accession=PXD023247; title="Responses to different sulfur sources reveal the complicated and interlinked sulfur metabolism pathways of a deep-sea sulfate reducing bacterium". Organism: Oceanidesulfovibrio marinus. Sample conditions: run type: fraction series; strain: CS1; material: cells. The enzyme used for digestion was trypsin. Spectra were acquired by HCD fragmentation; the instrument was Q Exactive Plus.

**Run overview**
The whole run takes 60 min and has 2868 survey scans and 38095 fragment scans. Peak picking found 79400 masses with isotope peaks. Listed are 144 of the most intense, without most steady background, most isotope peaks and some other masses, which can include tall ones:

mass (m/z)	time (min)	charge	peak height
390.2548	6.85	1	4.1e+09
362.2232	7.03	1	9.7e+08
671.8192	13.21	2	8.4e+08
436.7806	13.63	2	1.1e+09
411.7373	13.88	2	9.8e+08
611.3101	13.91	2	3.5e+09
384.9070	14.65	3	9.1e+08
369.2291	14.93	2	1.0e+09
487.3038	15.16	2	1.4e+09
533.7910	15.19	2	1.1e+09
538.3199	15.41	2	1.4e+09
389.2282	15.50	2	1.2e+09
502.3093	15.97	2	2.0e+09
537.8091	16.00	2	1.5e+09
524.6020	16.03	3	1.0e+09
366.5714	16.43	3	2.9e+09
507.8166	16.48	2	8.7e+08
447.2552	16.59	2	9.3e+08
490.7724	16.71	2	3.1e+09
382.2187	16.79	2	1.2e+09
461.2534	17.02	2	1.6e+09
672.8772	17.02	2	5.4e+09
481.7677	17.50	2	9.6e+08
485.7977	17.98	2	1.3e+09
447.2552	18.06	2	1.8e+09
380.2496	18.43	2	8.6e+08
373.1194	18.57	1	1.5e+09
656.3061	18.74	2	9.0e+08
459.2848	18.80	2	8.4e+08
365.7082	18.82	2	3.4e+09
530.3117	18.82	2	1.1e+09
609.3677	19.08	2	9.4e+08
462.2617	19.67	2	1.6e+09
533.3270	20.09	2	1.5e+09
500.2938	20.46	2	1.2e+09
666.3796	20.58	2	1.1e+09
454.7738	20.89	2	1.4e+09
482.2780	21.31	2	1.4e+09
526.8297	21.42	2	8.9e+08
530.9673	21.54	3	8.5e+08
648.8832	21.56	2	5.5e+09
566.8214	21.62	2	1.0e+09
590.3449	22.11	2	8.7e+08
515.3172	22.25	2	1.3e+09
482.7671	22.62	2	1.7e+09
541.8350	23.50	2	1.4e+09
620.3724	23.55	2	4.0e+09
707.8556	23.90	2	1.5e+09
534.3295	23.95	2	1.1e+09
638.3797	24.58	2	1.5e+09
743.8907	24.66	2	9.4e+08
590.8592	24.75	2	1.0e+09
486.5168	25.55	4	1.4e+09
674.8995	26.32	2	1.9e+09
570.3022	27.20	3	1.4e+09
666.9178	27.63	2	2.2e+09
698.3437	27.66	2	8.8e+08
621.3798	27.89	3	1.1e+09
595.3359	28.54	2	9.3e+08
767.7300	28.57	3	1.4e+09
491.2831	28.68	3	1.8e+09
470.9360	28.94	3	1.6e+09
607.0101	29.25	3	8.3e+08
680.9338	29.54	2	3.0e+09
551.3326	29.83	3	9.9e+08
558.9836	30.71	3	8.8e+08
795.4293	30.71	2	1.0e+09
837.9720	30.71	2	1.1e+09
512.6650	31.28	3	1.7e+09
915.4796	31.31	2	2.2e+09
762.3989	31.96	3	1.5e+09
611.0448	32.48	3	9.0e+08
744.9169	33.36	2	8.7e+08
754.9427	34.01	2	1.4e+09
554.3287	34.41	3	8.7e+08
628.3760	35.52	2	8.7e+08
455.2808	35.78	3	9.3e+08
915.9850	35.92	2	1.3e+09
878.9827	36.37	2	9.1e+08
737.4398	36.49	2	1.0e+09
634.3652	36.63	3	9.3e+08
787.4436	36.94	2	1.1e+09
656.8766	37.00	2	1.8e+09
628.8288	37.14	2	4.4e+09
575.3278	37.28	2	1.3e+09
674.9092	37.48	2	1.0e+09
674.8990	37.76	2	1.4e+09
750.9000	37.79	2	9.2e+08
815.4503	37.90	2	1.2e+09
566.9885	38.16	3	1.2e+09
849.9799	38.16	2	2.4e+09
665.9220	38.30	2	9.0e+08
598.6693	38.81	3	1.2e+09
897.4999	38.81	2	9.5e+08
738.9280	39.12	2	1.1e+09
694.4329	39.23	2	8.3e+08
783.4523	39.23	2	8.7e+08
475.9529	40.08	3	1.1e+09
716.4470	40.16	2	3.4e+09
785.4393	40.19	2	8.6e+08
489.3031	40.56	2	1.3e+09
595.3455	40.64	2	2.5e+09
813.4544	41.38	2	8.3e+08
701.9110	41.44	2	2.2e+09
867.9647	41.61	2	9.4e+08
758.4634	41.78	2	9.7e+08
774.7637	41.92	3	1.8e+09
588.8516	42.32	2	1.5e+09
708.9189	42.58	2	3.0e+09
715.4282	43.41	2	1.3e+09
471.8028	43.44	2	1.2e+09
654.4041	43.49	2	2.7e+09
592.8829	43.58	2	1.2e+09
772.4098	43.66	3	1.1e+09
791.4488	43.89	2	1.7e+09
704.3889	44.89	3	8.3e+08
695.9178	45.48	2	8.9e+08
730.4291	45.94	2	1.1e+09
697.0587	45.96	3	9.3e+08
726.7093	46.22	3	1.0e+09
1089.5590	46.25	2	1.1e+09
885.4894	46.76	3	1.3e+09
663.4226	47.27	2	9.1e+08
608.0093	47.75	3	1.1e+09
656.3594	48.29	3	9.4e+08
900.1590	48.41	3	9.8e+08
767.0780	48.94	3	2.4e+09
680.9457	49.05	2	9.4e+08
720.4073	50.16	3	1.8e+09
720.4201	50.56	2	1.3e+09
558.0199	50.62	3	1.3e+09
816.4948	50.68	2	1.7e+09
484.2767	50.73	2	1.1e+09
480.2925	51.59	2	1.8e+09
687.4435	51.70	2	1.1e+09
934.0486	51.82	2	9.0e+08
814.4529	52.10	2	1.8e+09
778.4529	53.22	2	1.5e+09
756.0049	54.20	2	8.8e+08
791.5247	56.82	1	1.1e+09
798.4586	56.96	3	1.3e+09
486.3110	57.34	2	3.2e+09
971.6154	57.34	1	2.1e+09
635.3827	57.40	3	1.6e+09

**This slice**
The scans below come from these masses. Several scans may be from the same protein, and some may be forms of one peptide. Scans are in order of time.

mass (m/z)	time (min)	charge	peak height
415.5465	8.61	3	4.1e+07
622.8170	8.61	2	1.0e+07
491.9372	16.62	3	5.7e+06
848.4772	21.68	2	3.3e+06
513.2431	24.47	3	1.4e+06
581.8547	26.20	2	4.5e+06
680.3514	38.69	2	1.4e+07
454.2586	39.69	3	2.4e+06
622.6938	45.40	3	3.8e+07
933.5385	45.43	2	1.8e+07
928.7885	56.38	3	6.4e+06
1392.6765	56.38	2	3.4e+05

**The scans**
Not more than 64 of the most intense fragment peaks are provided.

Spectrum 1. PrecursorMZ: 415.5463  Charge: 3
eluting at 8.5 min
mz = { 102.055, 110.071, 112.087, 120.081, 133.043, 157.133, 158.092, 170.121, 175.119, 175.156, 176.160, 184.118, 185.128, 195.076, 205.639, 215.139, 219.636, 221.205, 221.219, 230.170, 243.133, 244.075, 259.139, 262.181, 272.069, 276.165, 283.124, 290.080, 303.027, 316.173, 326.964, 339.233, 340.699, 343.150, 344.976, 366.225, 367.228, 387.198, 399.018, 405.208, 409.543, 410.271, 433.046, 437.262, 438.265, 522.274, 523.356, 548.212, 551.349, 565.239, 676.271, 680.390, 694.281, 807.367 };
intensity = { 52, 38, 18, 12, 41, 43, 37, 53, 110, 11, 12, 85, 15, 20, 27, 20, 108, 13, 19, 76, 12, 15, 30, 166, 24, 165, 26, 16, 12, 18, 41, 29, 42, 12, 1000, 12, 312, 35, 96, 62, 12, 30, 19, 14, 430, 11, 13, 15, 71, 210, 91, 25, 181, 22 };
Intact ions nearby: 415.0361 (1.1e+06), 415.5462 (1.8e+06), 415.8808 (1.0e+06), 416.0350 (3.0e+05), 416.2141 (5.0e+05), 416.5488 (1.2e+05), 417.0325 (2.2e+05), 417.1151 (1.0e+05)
Peaks accounted for: immonium E (102.06), immonium H (110.07), immonium R-NH3 (112.09), immonium C(cam) (133.04), int(AL-CO) (157.13), y1-NH3 (158.09), y1 (175.12), b1^2 (184.12), int(AL) (185.13), int(LE-CO) (215.14), b2^2 (219.64), tag ion (230.17), int(LE) (243.13), y2-NH3 (259.14), int(EC[Carbamidomethyl]-H2O) (272.07), y2 (276.17), y4^2 (283.12), int(EC[Carbamidomethyl]) (290.08), a1 (339.23), b4^2 (340.70), b1 (367.23), y3-H2O (387.20), y3 (405.21), prec-H2O^3 (409.54), a2 (410.27), b2 (438.27), a3 (523.36), y4-NH3 (548.21), b3 (551.35), y4 (565.24), y5-H2O (676.27), b4 (680.39), y5 (694.28), y6 (807.37)
Plausible peptides:
  [TMT6plex]-HALEC[Carbamidomethyl]ETR, probability 0.99
From: Glutamine--tRNA ligase (glnS, A0ABX6NML9)

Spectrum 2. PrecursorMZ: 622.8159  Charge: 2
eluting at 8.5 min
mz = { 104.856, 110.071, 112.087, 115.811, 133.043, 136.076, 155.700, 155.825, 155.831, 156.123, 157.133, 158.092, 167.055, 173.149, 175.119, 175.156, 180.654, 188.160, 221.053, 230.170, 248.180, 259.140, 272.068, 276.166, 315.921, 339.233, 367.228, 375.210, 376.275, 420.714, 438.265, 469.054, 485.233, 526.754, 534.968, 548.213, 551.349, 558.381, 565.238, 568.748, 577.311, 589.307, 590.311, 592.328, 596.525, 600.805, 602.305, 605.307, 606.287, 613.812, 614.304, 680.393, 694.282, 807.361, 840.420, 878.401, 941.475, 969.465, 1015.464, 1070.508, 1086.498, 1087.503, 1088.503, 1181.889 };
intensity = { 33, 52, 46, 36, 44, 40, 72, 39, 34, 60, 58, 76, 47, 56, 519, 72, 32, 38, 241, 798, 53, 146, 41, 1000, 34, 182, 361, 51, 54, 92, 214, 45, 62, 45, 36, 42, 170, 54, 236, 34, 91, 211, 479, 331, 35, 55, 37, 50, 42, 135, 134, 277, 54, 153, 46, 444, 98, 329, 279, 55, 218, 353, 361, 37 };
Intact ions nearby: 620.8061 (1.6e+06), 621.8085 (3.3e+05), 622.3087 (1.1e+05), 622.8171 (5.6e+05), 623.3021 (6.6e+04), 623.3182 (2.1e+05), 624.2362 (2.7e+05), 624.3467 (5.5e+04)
Same neutral mass as scan 1, at another charge and at about the same time. Shared peaks include scan 1's b2, b3, b4, y1, y2, y4, y5 and y6.
Peaks accounted for: immonium H (110.07), immonium R-NH3 (112.09), immonium C(cam) (133.04), y1-NH3 (158.09), y1 (175.12), tag ion (230.17), y2-NH3 (259.14), y2 (276.17), a1 (339.23), b1 (367.23), b5^2 (420.71), b2 (438.27), b6^2 (485.23), b7-H2O^2 (526.75), y4-NH3 (548.21), b3 (551.35), y4 (565.24), prec-H2O^2 (613.81), prec-NH3^2 (614.30), b4 (680.39), y5 (694.28), y6 (807.36), b5 (840.42), y7 (878.40), a6 (941.48), b6 (969.47), b7 (1070.51)
Plausible peptides:
  [TMT6plex]-HALEC[Carbamidomethyl]ETR, probability 0.99
From: Glutamine--tRNA ligase (glnS, A0ABX6NML9)

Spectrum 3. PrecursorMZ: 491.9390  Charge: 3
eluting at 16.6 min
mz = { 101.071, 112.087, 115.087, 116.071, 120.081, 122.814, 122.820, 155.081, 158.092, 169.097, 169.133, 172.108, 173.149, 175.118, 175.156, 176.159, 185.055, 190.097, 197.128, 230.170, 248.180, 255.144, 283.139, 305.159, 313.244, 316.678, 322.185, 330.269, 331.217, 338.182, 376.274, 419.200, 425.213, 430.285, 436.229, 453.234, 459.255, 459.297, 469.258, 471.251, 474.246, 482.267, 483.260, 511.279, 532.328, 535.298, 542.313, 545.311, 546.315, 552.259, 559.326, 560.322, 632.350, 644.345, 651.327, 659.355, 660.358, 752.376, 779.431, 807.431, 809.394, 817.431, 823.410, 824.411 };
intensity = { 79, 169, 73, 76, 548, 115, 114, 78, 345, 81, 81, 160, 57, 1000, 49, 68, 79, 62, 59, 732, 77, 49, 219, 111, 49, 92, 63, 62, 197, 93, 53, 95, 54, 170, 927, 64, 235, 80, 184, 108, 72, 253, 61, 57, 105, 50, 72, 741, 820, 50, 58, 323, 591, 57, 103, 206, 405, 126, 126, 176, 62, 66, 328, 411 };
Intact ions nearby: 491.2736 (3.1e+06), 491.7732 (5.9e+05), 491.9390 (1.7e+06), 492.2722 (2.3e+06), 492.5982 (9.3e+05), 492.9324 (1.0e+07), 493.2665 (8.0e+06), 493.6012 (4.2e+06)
Peaks accounted for: immonium Q (101.07), immonium R-NH3 (112.09), immonium F (120.08), y1-NH3 (158.09), y1 (175.12), b2-H2O (185.06), tag ion (230.17), int(PGQ) (283.14), y5^2 (316.68), y3-NH3 (419.20), y3 (436.23), b8-NH3^2 (511.28), a3 (532.33), y4 (535.30), b3-H2O (542.31), b3 (560.32), y5 (632.35), y7 (817.43)
Plausible peptides:
  DSK[TMT6plex]PGQPVFNR, probability 0.98
From: Glutamine--tRNA ligase (glnS, A0ABX6NML9)

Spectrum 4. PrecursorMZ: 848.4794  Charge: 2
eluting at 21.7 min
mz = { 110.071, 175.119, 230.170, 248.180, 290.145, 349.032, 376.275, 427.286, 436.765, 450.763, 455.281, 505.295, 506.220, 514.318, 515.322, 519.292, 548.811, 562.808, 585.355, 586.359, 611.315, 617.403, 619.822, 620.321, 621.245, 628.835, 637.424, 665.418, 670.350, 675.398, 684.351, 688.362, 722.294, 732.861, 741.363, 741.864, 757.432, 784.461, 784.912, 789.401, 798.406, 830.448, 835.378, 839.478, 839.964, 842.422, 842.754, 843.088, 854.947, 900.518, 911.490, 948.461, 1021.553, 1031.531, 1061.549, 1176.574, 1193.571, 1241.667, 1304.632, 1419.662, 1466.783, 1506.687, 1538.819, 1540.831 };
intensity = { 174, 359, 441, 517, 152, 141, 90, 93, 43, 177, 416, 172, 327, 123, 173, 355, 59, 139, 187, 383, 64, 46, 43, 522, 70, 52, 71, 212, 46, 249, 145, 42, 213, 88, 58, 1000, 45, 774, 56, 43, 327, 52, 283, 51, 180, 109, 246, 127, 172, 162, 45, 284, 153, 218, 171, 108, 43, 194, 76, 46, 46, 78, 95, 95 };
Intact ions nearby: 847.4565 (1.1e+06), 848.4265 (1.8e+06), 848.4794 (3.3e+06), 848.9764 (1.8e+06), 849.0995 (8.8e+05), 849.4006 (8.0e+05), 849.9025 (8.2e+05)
Peaks accounted for: tag ion (230.17), y1 (376.28), a2 (427.29), b2 (455.28), a4 (637.42), b4 (665.42), y4 (675.40), prec-NH3^2 (839.96), b8 (1021.55), y8 (1031.53), b9-NH3 (1061.55), y10 (1241.67)
Plausible peptides:
  [TMT6plex]-PQPLPSGDGNQK[TMT6plex], probability 0.40
  something unlisted, probability 0.60
From: Methyl-accepting chemotaxis protein (E8L03_18995, A0ABX6NKY2), if the peptide is right

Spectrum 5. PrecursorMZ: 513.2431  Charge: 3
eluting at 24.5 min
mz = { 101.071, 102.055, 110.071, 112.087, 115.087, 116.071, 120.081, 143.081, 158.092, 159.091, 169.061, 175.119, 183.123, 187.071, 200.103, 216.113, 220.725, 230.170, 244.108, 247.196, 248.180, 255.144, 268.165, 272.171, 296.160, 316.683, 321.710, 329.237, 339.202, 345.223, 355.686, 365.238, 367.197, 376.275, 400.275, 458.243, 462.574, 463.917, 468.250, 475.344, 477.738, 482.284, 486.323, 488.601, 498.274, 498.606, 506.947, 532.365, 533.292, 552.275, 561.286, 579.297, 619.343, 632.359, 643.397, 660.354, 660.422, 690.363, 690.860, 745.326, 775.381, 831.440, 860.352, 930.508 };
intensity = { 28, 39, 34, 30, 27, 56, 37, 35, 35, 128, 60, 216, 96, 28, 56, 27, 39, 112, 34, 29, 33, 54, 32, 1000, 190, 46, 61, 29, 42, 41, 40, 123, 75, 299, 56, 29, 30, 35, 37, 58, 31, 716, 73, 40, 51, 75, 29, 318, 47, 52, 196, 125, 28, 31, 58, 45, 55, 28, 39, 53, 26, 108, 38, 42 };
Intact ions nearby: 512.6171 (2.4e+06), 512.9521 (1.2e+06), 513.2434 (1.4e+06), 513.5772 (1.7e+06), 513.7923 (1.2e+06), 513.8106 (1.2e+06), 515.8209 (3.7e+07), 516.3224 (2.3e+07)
Peaks accounted for: immonium E (102.06), immonium R-NH3 (112.09), y1-NH3 (158.09), immonium W (159.09), y1 (175.12), tag ion (230.17), y2-NH3 (255.14), y2 (272.17), b3-H2O (561.29), b3 (579.30), b4-H2O (660.35), y6 (745.33), b5-H2O (775.38), y7 (860.35)
Plausible peptides:
  [TMT6plex]-EGYVDGWDDPR, probability 0.99
From: Glutamine--tRNA ligase (glnS, A0ABX6NML9)

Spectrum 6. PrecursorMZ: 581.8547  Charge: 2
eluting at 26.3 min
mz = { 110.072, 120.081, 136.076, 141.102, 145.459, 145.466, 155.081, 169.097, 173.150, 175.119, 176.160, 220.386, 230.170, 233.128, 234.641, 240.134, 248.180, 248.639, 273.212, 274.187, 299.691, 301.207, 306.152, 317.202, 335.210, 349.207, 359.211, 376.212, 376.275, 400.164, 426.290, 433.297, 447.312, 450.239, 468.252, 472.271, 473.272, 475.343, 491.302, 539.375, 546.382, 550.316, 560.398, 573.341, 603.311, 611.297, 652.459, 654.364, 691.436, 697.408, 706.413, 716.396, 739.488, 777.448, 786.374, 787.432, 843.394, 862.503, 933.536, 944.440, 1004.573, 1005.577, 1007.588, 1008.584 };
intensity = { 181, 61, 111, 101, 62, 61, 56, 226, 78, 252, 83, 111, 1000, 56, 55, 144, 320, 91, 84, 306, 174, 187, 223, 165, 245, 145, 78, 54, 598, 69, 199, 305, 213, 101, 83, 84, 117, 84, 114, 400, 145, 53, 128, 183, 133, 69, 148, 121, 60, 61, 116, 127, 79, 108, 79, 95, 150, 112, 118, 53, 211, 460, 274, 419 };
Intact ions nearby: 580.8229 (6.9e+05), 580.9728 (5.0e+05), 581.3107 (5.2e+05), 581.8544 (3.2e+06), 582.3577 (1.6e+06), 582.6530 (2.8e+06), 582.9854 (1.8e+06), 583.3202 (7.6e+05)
Peaks accounted for: tag ion (230.17), a1 (273.21), b1 (301.21), y1 (376.28), y2 (447.31), b3 (472.27), y3 (560.40), prec-NH3^2 (573.34), b4 (603.31), y4 (691.44), b5 (716.40), b6 (787.43), y6 (862.50)
Plausible peptides:
  [TMT6plex]-AGNMLAK[TMT6plex], probability 0.99
From: Methyl-accepting chemotaxis protein (E8L03_18995, A0ABX6NKY2)

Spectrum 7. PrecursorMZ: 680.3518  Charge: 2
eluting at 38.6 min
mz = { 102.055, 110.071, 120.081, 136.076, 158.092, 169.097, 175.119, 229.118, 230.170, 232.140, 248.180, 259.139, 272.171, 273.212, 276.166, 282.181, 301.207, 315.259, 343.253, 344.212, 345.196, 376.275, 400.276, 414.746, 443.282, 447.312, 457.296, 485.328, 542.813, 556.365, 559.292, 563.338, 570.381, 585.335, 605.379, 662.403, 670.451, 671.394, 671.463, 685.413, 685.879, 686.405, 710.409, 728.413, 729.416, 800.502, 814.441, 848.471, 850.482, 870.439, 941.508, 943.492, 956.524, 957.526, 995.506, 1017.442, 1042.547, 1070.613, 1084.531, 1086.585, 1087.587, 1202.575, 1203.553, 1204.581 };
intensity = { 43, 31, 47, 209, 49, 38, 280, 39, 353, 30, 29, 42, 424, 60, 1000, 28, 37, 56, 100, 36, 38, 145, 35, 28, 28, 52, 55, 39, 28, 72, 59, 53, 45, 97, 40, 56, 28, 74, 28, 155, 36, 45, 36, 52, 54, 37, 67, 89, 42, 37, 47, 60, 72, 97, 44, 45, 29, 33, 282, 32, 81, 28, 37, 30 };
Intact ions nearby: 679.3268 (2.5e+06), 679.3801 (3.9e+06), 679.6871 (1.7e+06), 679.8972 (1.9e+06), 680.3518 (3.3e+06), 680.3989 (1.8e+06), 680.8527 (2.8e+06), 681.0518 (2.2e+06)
Peaks accounted for: immonium F (120.08), immonium Y (136.08), y1-NH3 (158.09), y1 (175.12), tag ion (230.17), y2-NH3 (259.14), y2 (276.17), a1 (315.26), b1 (343.25), b2 (400.28), b3 (563.34), b4 (710.41), b5 (870.44), y8 (1017.44), b7 (1084.53)
Plausible peptides:
  [TMT6plex]-LGYFC[Carbamidomethyl]VDTR, probability 0.99
From: Glutamine--tRNA ligase (glnS, A0ABX6NML9)

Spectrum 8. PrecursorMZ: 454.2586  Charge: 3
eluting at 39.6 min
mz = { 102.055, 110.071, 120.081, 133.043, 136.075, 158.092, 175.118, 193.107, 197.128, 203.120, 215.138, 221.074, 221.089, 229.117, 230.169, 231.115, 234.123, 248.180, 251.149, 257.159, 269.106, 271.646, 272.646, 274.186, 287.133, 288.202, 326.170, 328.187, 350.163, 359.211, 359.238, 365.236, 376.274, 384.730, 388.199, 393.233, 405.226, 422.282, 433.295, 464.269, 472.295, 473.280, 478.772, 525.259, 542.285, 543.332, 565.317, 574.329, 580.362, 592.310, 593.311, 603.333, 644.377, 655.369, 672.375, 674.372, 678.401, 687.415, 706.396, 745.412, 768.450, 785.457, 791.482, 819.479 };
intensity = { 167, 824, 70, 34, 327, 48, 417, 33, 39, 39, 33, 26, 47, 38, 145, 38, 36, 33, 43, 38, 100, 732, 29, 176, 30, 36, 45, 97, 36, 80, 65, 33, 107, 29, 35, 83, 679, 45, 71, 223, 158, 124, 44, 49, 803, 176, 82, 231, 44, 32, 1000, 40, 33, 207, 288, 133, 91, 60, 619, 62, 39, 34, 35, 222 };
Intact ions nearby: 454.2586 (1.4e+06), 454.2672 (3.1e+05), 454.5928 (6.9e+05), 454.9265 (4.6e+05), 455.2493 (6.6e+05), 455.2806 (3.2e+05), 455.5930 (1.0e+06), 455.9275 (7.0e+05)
Peaks accounted for: immonium E (102.06), immonium H (110.07), immonium Y (136.08), y1-NH3 (158.09), y1 (175.12), int(MV-CO) (203.12), tag ion (230.17), int(MV) (231.12), int(LH) (251.15), y2-NH3 (257.16), int(HM) (269.11), y4^2 (271.65), y2 (274.19), y5^2 (328.19), a1 (365.24), y6^2 (384.73), y3-NH3 (388.20), b1 (393.23), y3 (405.23), b2 (464.27), b6^2 (478.77), y4-NH3 (525.26), y4 (542.29), a3 (565.32), b3 (593.31), y5 (655.37), a4 (678.40), b4 (706.40), y6 (768.45), a5 (791.48), b5 (819.48)
Plausible peptides:
  [TMT6plex]-YAELLHMVR, probability 0.99
From: NAD(P)-dependent oxidoreductase (E8L03_08990, A0ABX6NKT1)
Further peaks fit a co-eluting peptide: [TMT6plex]-ELAEITNAIR, 3+, precursor 453.60. Ions: y2 (288.20), y3 (359.24), b2 (472.30), y4 (473.28), b3 (543.33), y5 (574.33), b4 (672.38), y6 (687.42), b5 (785.46)

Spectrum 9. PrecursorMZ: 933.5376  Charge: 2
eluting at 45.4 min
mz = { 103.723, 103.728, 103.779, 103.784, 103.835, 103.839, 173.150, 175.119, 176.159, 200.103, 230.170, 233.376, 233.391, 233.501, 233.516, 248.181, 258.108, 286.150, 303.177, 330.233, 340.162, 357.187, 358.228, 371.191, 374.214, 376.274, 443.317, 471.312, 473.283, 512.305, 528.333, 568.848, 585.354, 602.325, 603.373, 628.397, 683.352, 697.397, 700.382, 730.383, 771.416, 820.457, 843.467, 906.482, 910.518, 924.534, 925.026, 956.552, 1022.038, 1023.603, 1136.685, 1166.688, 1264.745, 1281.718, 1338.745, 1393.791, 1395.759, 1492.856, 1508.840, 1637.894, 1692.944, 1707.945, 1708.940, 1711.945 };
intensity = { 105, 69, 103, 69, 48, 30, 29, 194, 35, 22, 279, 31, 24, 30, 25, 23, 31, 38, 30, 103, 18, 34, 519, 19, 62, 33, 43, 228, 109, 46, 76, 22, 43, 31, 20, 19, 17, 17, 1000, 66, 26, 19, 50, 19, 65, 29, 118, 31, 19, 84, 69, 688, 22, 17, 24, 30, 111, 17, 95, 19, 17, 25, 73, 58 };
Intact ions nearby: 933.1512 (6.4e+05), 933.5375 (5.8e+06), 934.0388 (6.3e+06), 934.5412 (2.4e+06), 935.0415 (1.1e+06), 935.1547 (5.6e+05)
Peaks accounted for: y1 (175.12), int(AQ) (200.10), tag ion (230.17), int(QE) (258.11), y2-NH3 (286.15), y2 (303.18), a1 (330.23), y3-NH3 (357.19), b1 (358.23), int(IQE) (371.19), y3 (374.21), a2 (443.32), b2 (471.31), y4 (473.28), b3 (528.33), b4 (585.35), y5 (602.33), b5-NH3 (683.35), b5 (700.38), y6 (730.38), y7 (843.47), b7 (910.52), prec-H2O^2 (924.53), prec-NH3^2 (925.03), y8 (956.55), b8 (1023.60), b9 (1136.69), y10 (1166.69), b10 (1264.75), y11 (1281.72), y12 (1338.75), b11 (1393.79), y13 (1395.76), b12 (1492.86), y14 (1508.84)
Plausible peptides:
  [TMT6plex]-QLGGDPLLIQEVAQR, probability 0.99
From: Methyl-accepting chemotaxis protein (E8L03_18995, A0ABX6NKY2)

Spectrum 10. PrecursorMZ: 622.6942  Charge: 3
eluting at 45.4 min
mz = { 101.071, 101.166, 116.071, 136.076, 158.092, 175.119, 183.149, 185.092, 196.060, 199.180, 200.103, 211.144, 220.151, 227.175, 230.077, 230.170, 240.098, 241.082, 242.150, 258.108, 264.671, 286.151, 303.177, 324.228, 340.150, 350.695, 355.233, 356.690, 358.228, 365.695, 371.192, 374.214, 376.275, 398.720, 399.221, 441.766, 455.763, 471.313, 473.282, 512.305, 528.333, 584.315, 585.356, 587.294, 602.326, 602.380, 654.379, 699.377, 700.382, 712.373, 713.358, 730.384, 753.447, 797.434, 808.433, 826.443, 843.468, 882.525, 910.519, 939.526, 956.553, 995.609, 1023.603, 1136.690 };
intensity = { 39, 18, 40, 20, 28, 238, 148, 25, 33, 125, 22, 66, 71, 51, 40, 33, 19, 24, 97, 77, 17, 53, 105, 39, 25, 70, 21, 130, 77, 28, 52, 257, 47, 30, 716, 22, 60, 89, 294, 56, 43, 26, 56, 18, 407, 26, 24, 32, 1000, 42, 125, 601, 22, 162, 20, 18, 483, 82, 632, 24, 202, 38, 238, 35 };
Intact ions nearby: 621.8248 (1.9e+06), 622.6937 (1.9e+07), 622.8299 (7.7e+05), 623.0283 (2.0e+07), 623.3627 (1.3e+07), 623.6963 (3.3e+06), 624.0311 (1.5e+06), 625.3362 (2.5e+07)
Same neutral mass as scan 9, in a different charge state and at about the same time. The peaks in common include that scan's y1, y2, y3, y4, y5, y6, y7 and y8.
Peaks accounted for: immonium Q (101.07), y1-NH3 (158.09), y1 (175.12), int(PL-CO) (183.15), int(LL-CO) (199.18), int(AQ) (200.10), int(PL) (211.14), int(LL) (227.18), int(GGD) (230.08), tag ion (230.17), int(QE-H2O) (240.10), int(IQ) (242.15), int(QE) (258.11), y2-NH3 (286.15), y2 (303.18), int(PLL) (324.23), int(LIQ) (355.23), y6-H2O^2 (356.69), b1 (358.23), y6^2 (365.70), int(IQE) (371.19), y3 (374.21), b2 (471.31), y4 (473.28), b3 (528.33), y5-H2O (584.32), b4 (585.36), y5 (602.33), b5 (700.38), y6-H2O (712.37), y6-NH3 (713.36), y6 (730.38), b6 (797.43), y7-NH3 (826.44), y7 (843.47), a7 (882.53), b7 (910.52), y8-NH3 (939.53), y8 (956.55), a8 (995.61), b8 (1023.60), b9 (1136.69)
Plausible peptides:
  [TMT6plex]-QLGGDPLLIQEVAQR, probability 0.99
From: Methyl-accepting chemotaxis protein (E8L03_18995, A0ABX6NKY2)

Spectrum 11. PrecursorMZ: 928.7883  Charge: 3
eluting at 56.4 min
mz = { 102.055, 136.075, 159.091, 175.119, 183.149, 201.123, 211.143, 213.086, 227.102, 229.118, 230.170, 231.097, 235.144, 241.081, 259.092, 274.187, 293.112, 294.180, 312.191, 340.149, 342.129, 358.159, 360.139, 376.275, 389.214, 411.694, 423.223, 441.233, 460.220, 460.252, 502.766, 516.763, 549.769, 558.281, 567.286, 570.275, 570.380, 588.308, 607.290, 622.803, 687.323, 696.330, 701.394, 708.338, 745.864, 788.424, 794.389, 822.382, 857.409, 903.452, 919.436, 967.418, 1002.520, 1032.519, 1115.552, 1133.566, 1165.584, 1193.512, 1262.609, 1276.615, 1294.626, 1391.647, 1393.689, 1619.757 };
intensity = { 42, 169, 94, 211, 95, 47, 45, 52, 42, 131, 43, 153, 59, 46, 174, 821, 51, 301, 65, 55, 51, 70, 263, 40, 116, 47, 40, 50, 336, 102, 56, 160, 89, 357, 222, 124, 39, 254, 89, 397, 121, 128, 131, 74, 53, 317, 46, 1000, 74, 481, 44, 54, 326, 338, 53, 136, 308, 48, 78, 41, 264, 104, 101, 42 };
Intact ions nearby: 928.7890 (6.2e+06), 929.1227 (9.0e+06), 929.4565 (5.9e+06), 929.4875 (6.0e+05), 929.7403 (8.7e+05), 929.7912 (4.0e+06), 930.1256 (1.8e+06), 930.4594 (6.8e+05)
Peaks accounted for: immonium E (102.06), immonium Y (136.08), y1 (175.12), int(PL-CO) (183.15), int(SI) (201.12), int(PL) (211.14), int(TE-H2O) (213.09), int(EV) (229.12), tag ion (230.17), int(TE) (231.10), int(EE-H2O) (241.08), int(EE) (259.09), y2 (274.19), int(EY) (293.11), int(PLT-H2O) (294.18), int(PLT) (312.19), int(EEV-H2O) (340.15), int(TEE-H2O) (342.13), int(EEV) (358.16), int(TEE) (360.14), y3 (389.21), int(PLTE) (441.23), y4 (460.25), int(PLTEE) (570.28), y5 (588.31), b3 (607.29), y6 (701.39), b4 (708.34), y7 (788.42), a5 (794.39), b5 (822.38), y8 (903.45), b6 (919.44), y9 (1002.52), b7 (1032.52), b8-H2O (1115.55), b8 (1133.57), y10 (1165.58), b9 (1262.61), y11-H2O (1276.62), y11 (1294.63), b10 (1391.65), y12 (1393.69), b12 (1619.76)
Plausible peptides:
  [TMT6plex]-FDDTNPLTEEVEYVDSIQADVR, probability 0.99
From: Glutamine--tRNA ligase (glnS, A0ABX6NML9)

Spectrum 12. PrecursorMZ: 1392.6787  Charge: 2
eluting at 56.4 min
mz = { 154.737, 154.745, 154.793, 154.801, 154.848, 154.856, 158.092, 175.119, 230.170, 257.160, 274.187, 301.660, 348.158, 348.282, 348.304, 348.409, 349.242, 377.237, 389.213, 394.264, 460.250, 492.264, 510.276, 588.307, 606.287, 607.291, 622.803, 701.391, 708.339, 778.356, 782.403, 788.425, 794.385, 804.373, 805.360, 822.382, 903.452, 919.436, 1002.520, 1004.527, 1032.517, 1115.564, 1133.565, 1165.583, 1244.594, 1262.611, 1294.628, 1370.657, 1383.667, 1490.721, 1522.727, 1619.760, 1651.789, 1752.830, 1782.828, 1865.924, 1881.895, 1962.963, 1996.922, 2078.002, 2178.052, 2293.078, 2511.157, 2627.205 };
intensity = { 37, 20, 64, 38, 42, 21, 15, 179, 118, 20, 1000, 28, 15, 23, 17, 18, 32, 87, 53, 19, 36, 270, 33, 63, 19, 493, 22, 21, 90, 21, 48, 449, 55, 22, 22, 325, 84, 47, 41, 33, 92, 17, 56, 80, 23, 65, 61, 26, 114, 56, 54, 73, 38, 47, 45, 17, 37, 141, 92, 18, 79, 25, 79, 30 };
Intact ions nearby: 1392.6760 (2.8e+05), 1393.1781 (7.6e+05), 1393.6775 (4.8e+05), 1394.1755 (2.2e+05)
Same neutral mass as scan 11, in a different charge state and at about the same time. Recurring here: scan 11's y4, y5, y6, y7, y8, y9, y10 and y11.
Peaks accounted for: y1-NH3 (158.09), y1 (175.12), tag ion (230.17), y2-NH3 (257.16), y2 (274.19), a1 (349.24), b1 (377.24), y3 (389.21), y4 (460.25), b2 (492.26), y5 (588.31), b3 (607.29), y6 (701.39), b4 (708.34), y7 (788.43), a5 (794.39), b5-H2O (804.37), b5-NH3 (805.36), b5 (822.38), y8 (903.45), b6 (919.44), y9 (1002.52), a7 (1004.53), b7 (1032.52), b8-H2O (1115.56), b8 (1133.57), y10 (1165.58), b9-H2O (1244.59), b9 (1262.61), y11 (1294.63), prec-H2O^2 (1383.67), b11 (1490.72), y13 (1522.73), b12 (1619.76), y14 (1651.79), y15 (1752.83), b13 (1782.83), y16 (1865.92), b14 (1881.90), y17 (1962.96), b15 (1996.92), y19 (2178.05), y20 (2293.08), b20 (2511.16)
Plausible peptides:
  [TMT6plex]-FDDTNPLTEEVEYVDSIQADVR, probability 0.99
From: Glutamine--tRNA ligase (glnS, A0ABX6NML9)

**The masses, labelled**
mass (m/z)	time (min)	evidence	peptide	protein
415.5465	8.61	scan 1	[TMT6plex]-HALEC[Carbamidomethyl]ETR	glnS
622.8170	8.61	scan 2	[TMT6plex]-HALEC[Carbamidomethyl]ETR	glnS
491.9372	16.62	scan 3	DSK[TMT6plex]PGQPVFNR	glnS
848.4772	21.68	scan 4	[TMT6plex]-PQPLPSGDGNQK[TMT6plex] (only a guess)	Methyl-accepting chemotaxis protein (A0ABX6NKY2), if the peptide is right
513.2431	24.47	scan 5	[TMT6plex]-EGYVDGWDDPR	glnS
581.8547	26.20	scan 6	[TMT6plex]-AGNMLAK[TMT6plex]	Methyl-accepting chemotaxis protein (A0ABX6NKY2)
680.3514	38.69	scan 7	[TMT6plex]-LGYFC[Carbamidomethyl]VDTR	glnS
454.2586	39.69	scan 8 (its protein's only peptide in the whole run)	[TMT6plex]-YAELLHMVR	NAD(P)-dependent oxidoreductase (A0ABX6NKT1) (rests on one peptide)
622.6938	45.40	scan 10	[TMT6plex]-QLGGDPLLIQEVAQR	Methyl-accepting chemotaxis protein (A0ABX6NKY2)
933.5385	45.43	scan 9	[TMT6plex]-QLGGDPLLIQEVAQR	Methyl-accepting chemotaxis protein (A0ABX6NKY2)
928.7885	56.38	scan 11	[TMT6plex]-FDDTNPLTEEVEYVDSIQADVR	glnS
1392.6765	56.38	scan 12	[TMT6plex]-FDDTNPLTEEVEYVDSIQADVR	glnS

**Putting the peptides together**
- Scans 1, 2, 3, 5, 7, 11 and 12: 5 peptides of Glutamine--tRNA ligase (glnS, A0ABX6NML9). These scans cover residues 71-92, 283-293, 468-475 and 528-547 of its 564 residues.
- Scans 6, 9 and 10: 2 peptides of Methyl-accepting chemotaxis protein (E8L03_18995, A0ABX6NKY2). These scans cover residues 320-334 and 524-530 of its 659 residues. Scan 4 may belong here too.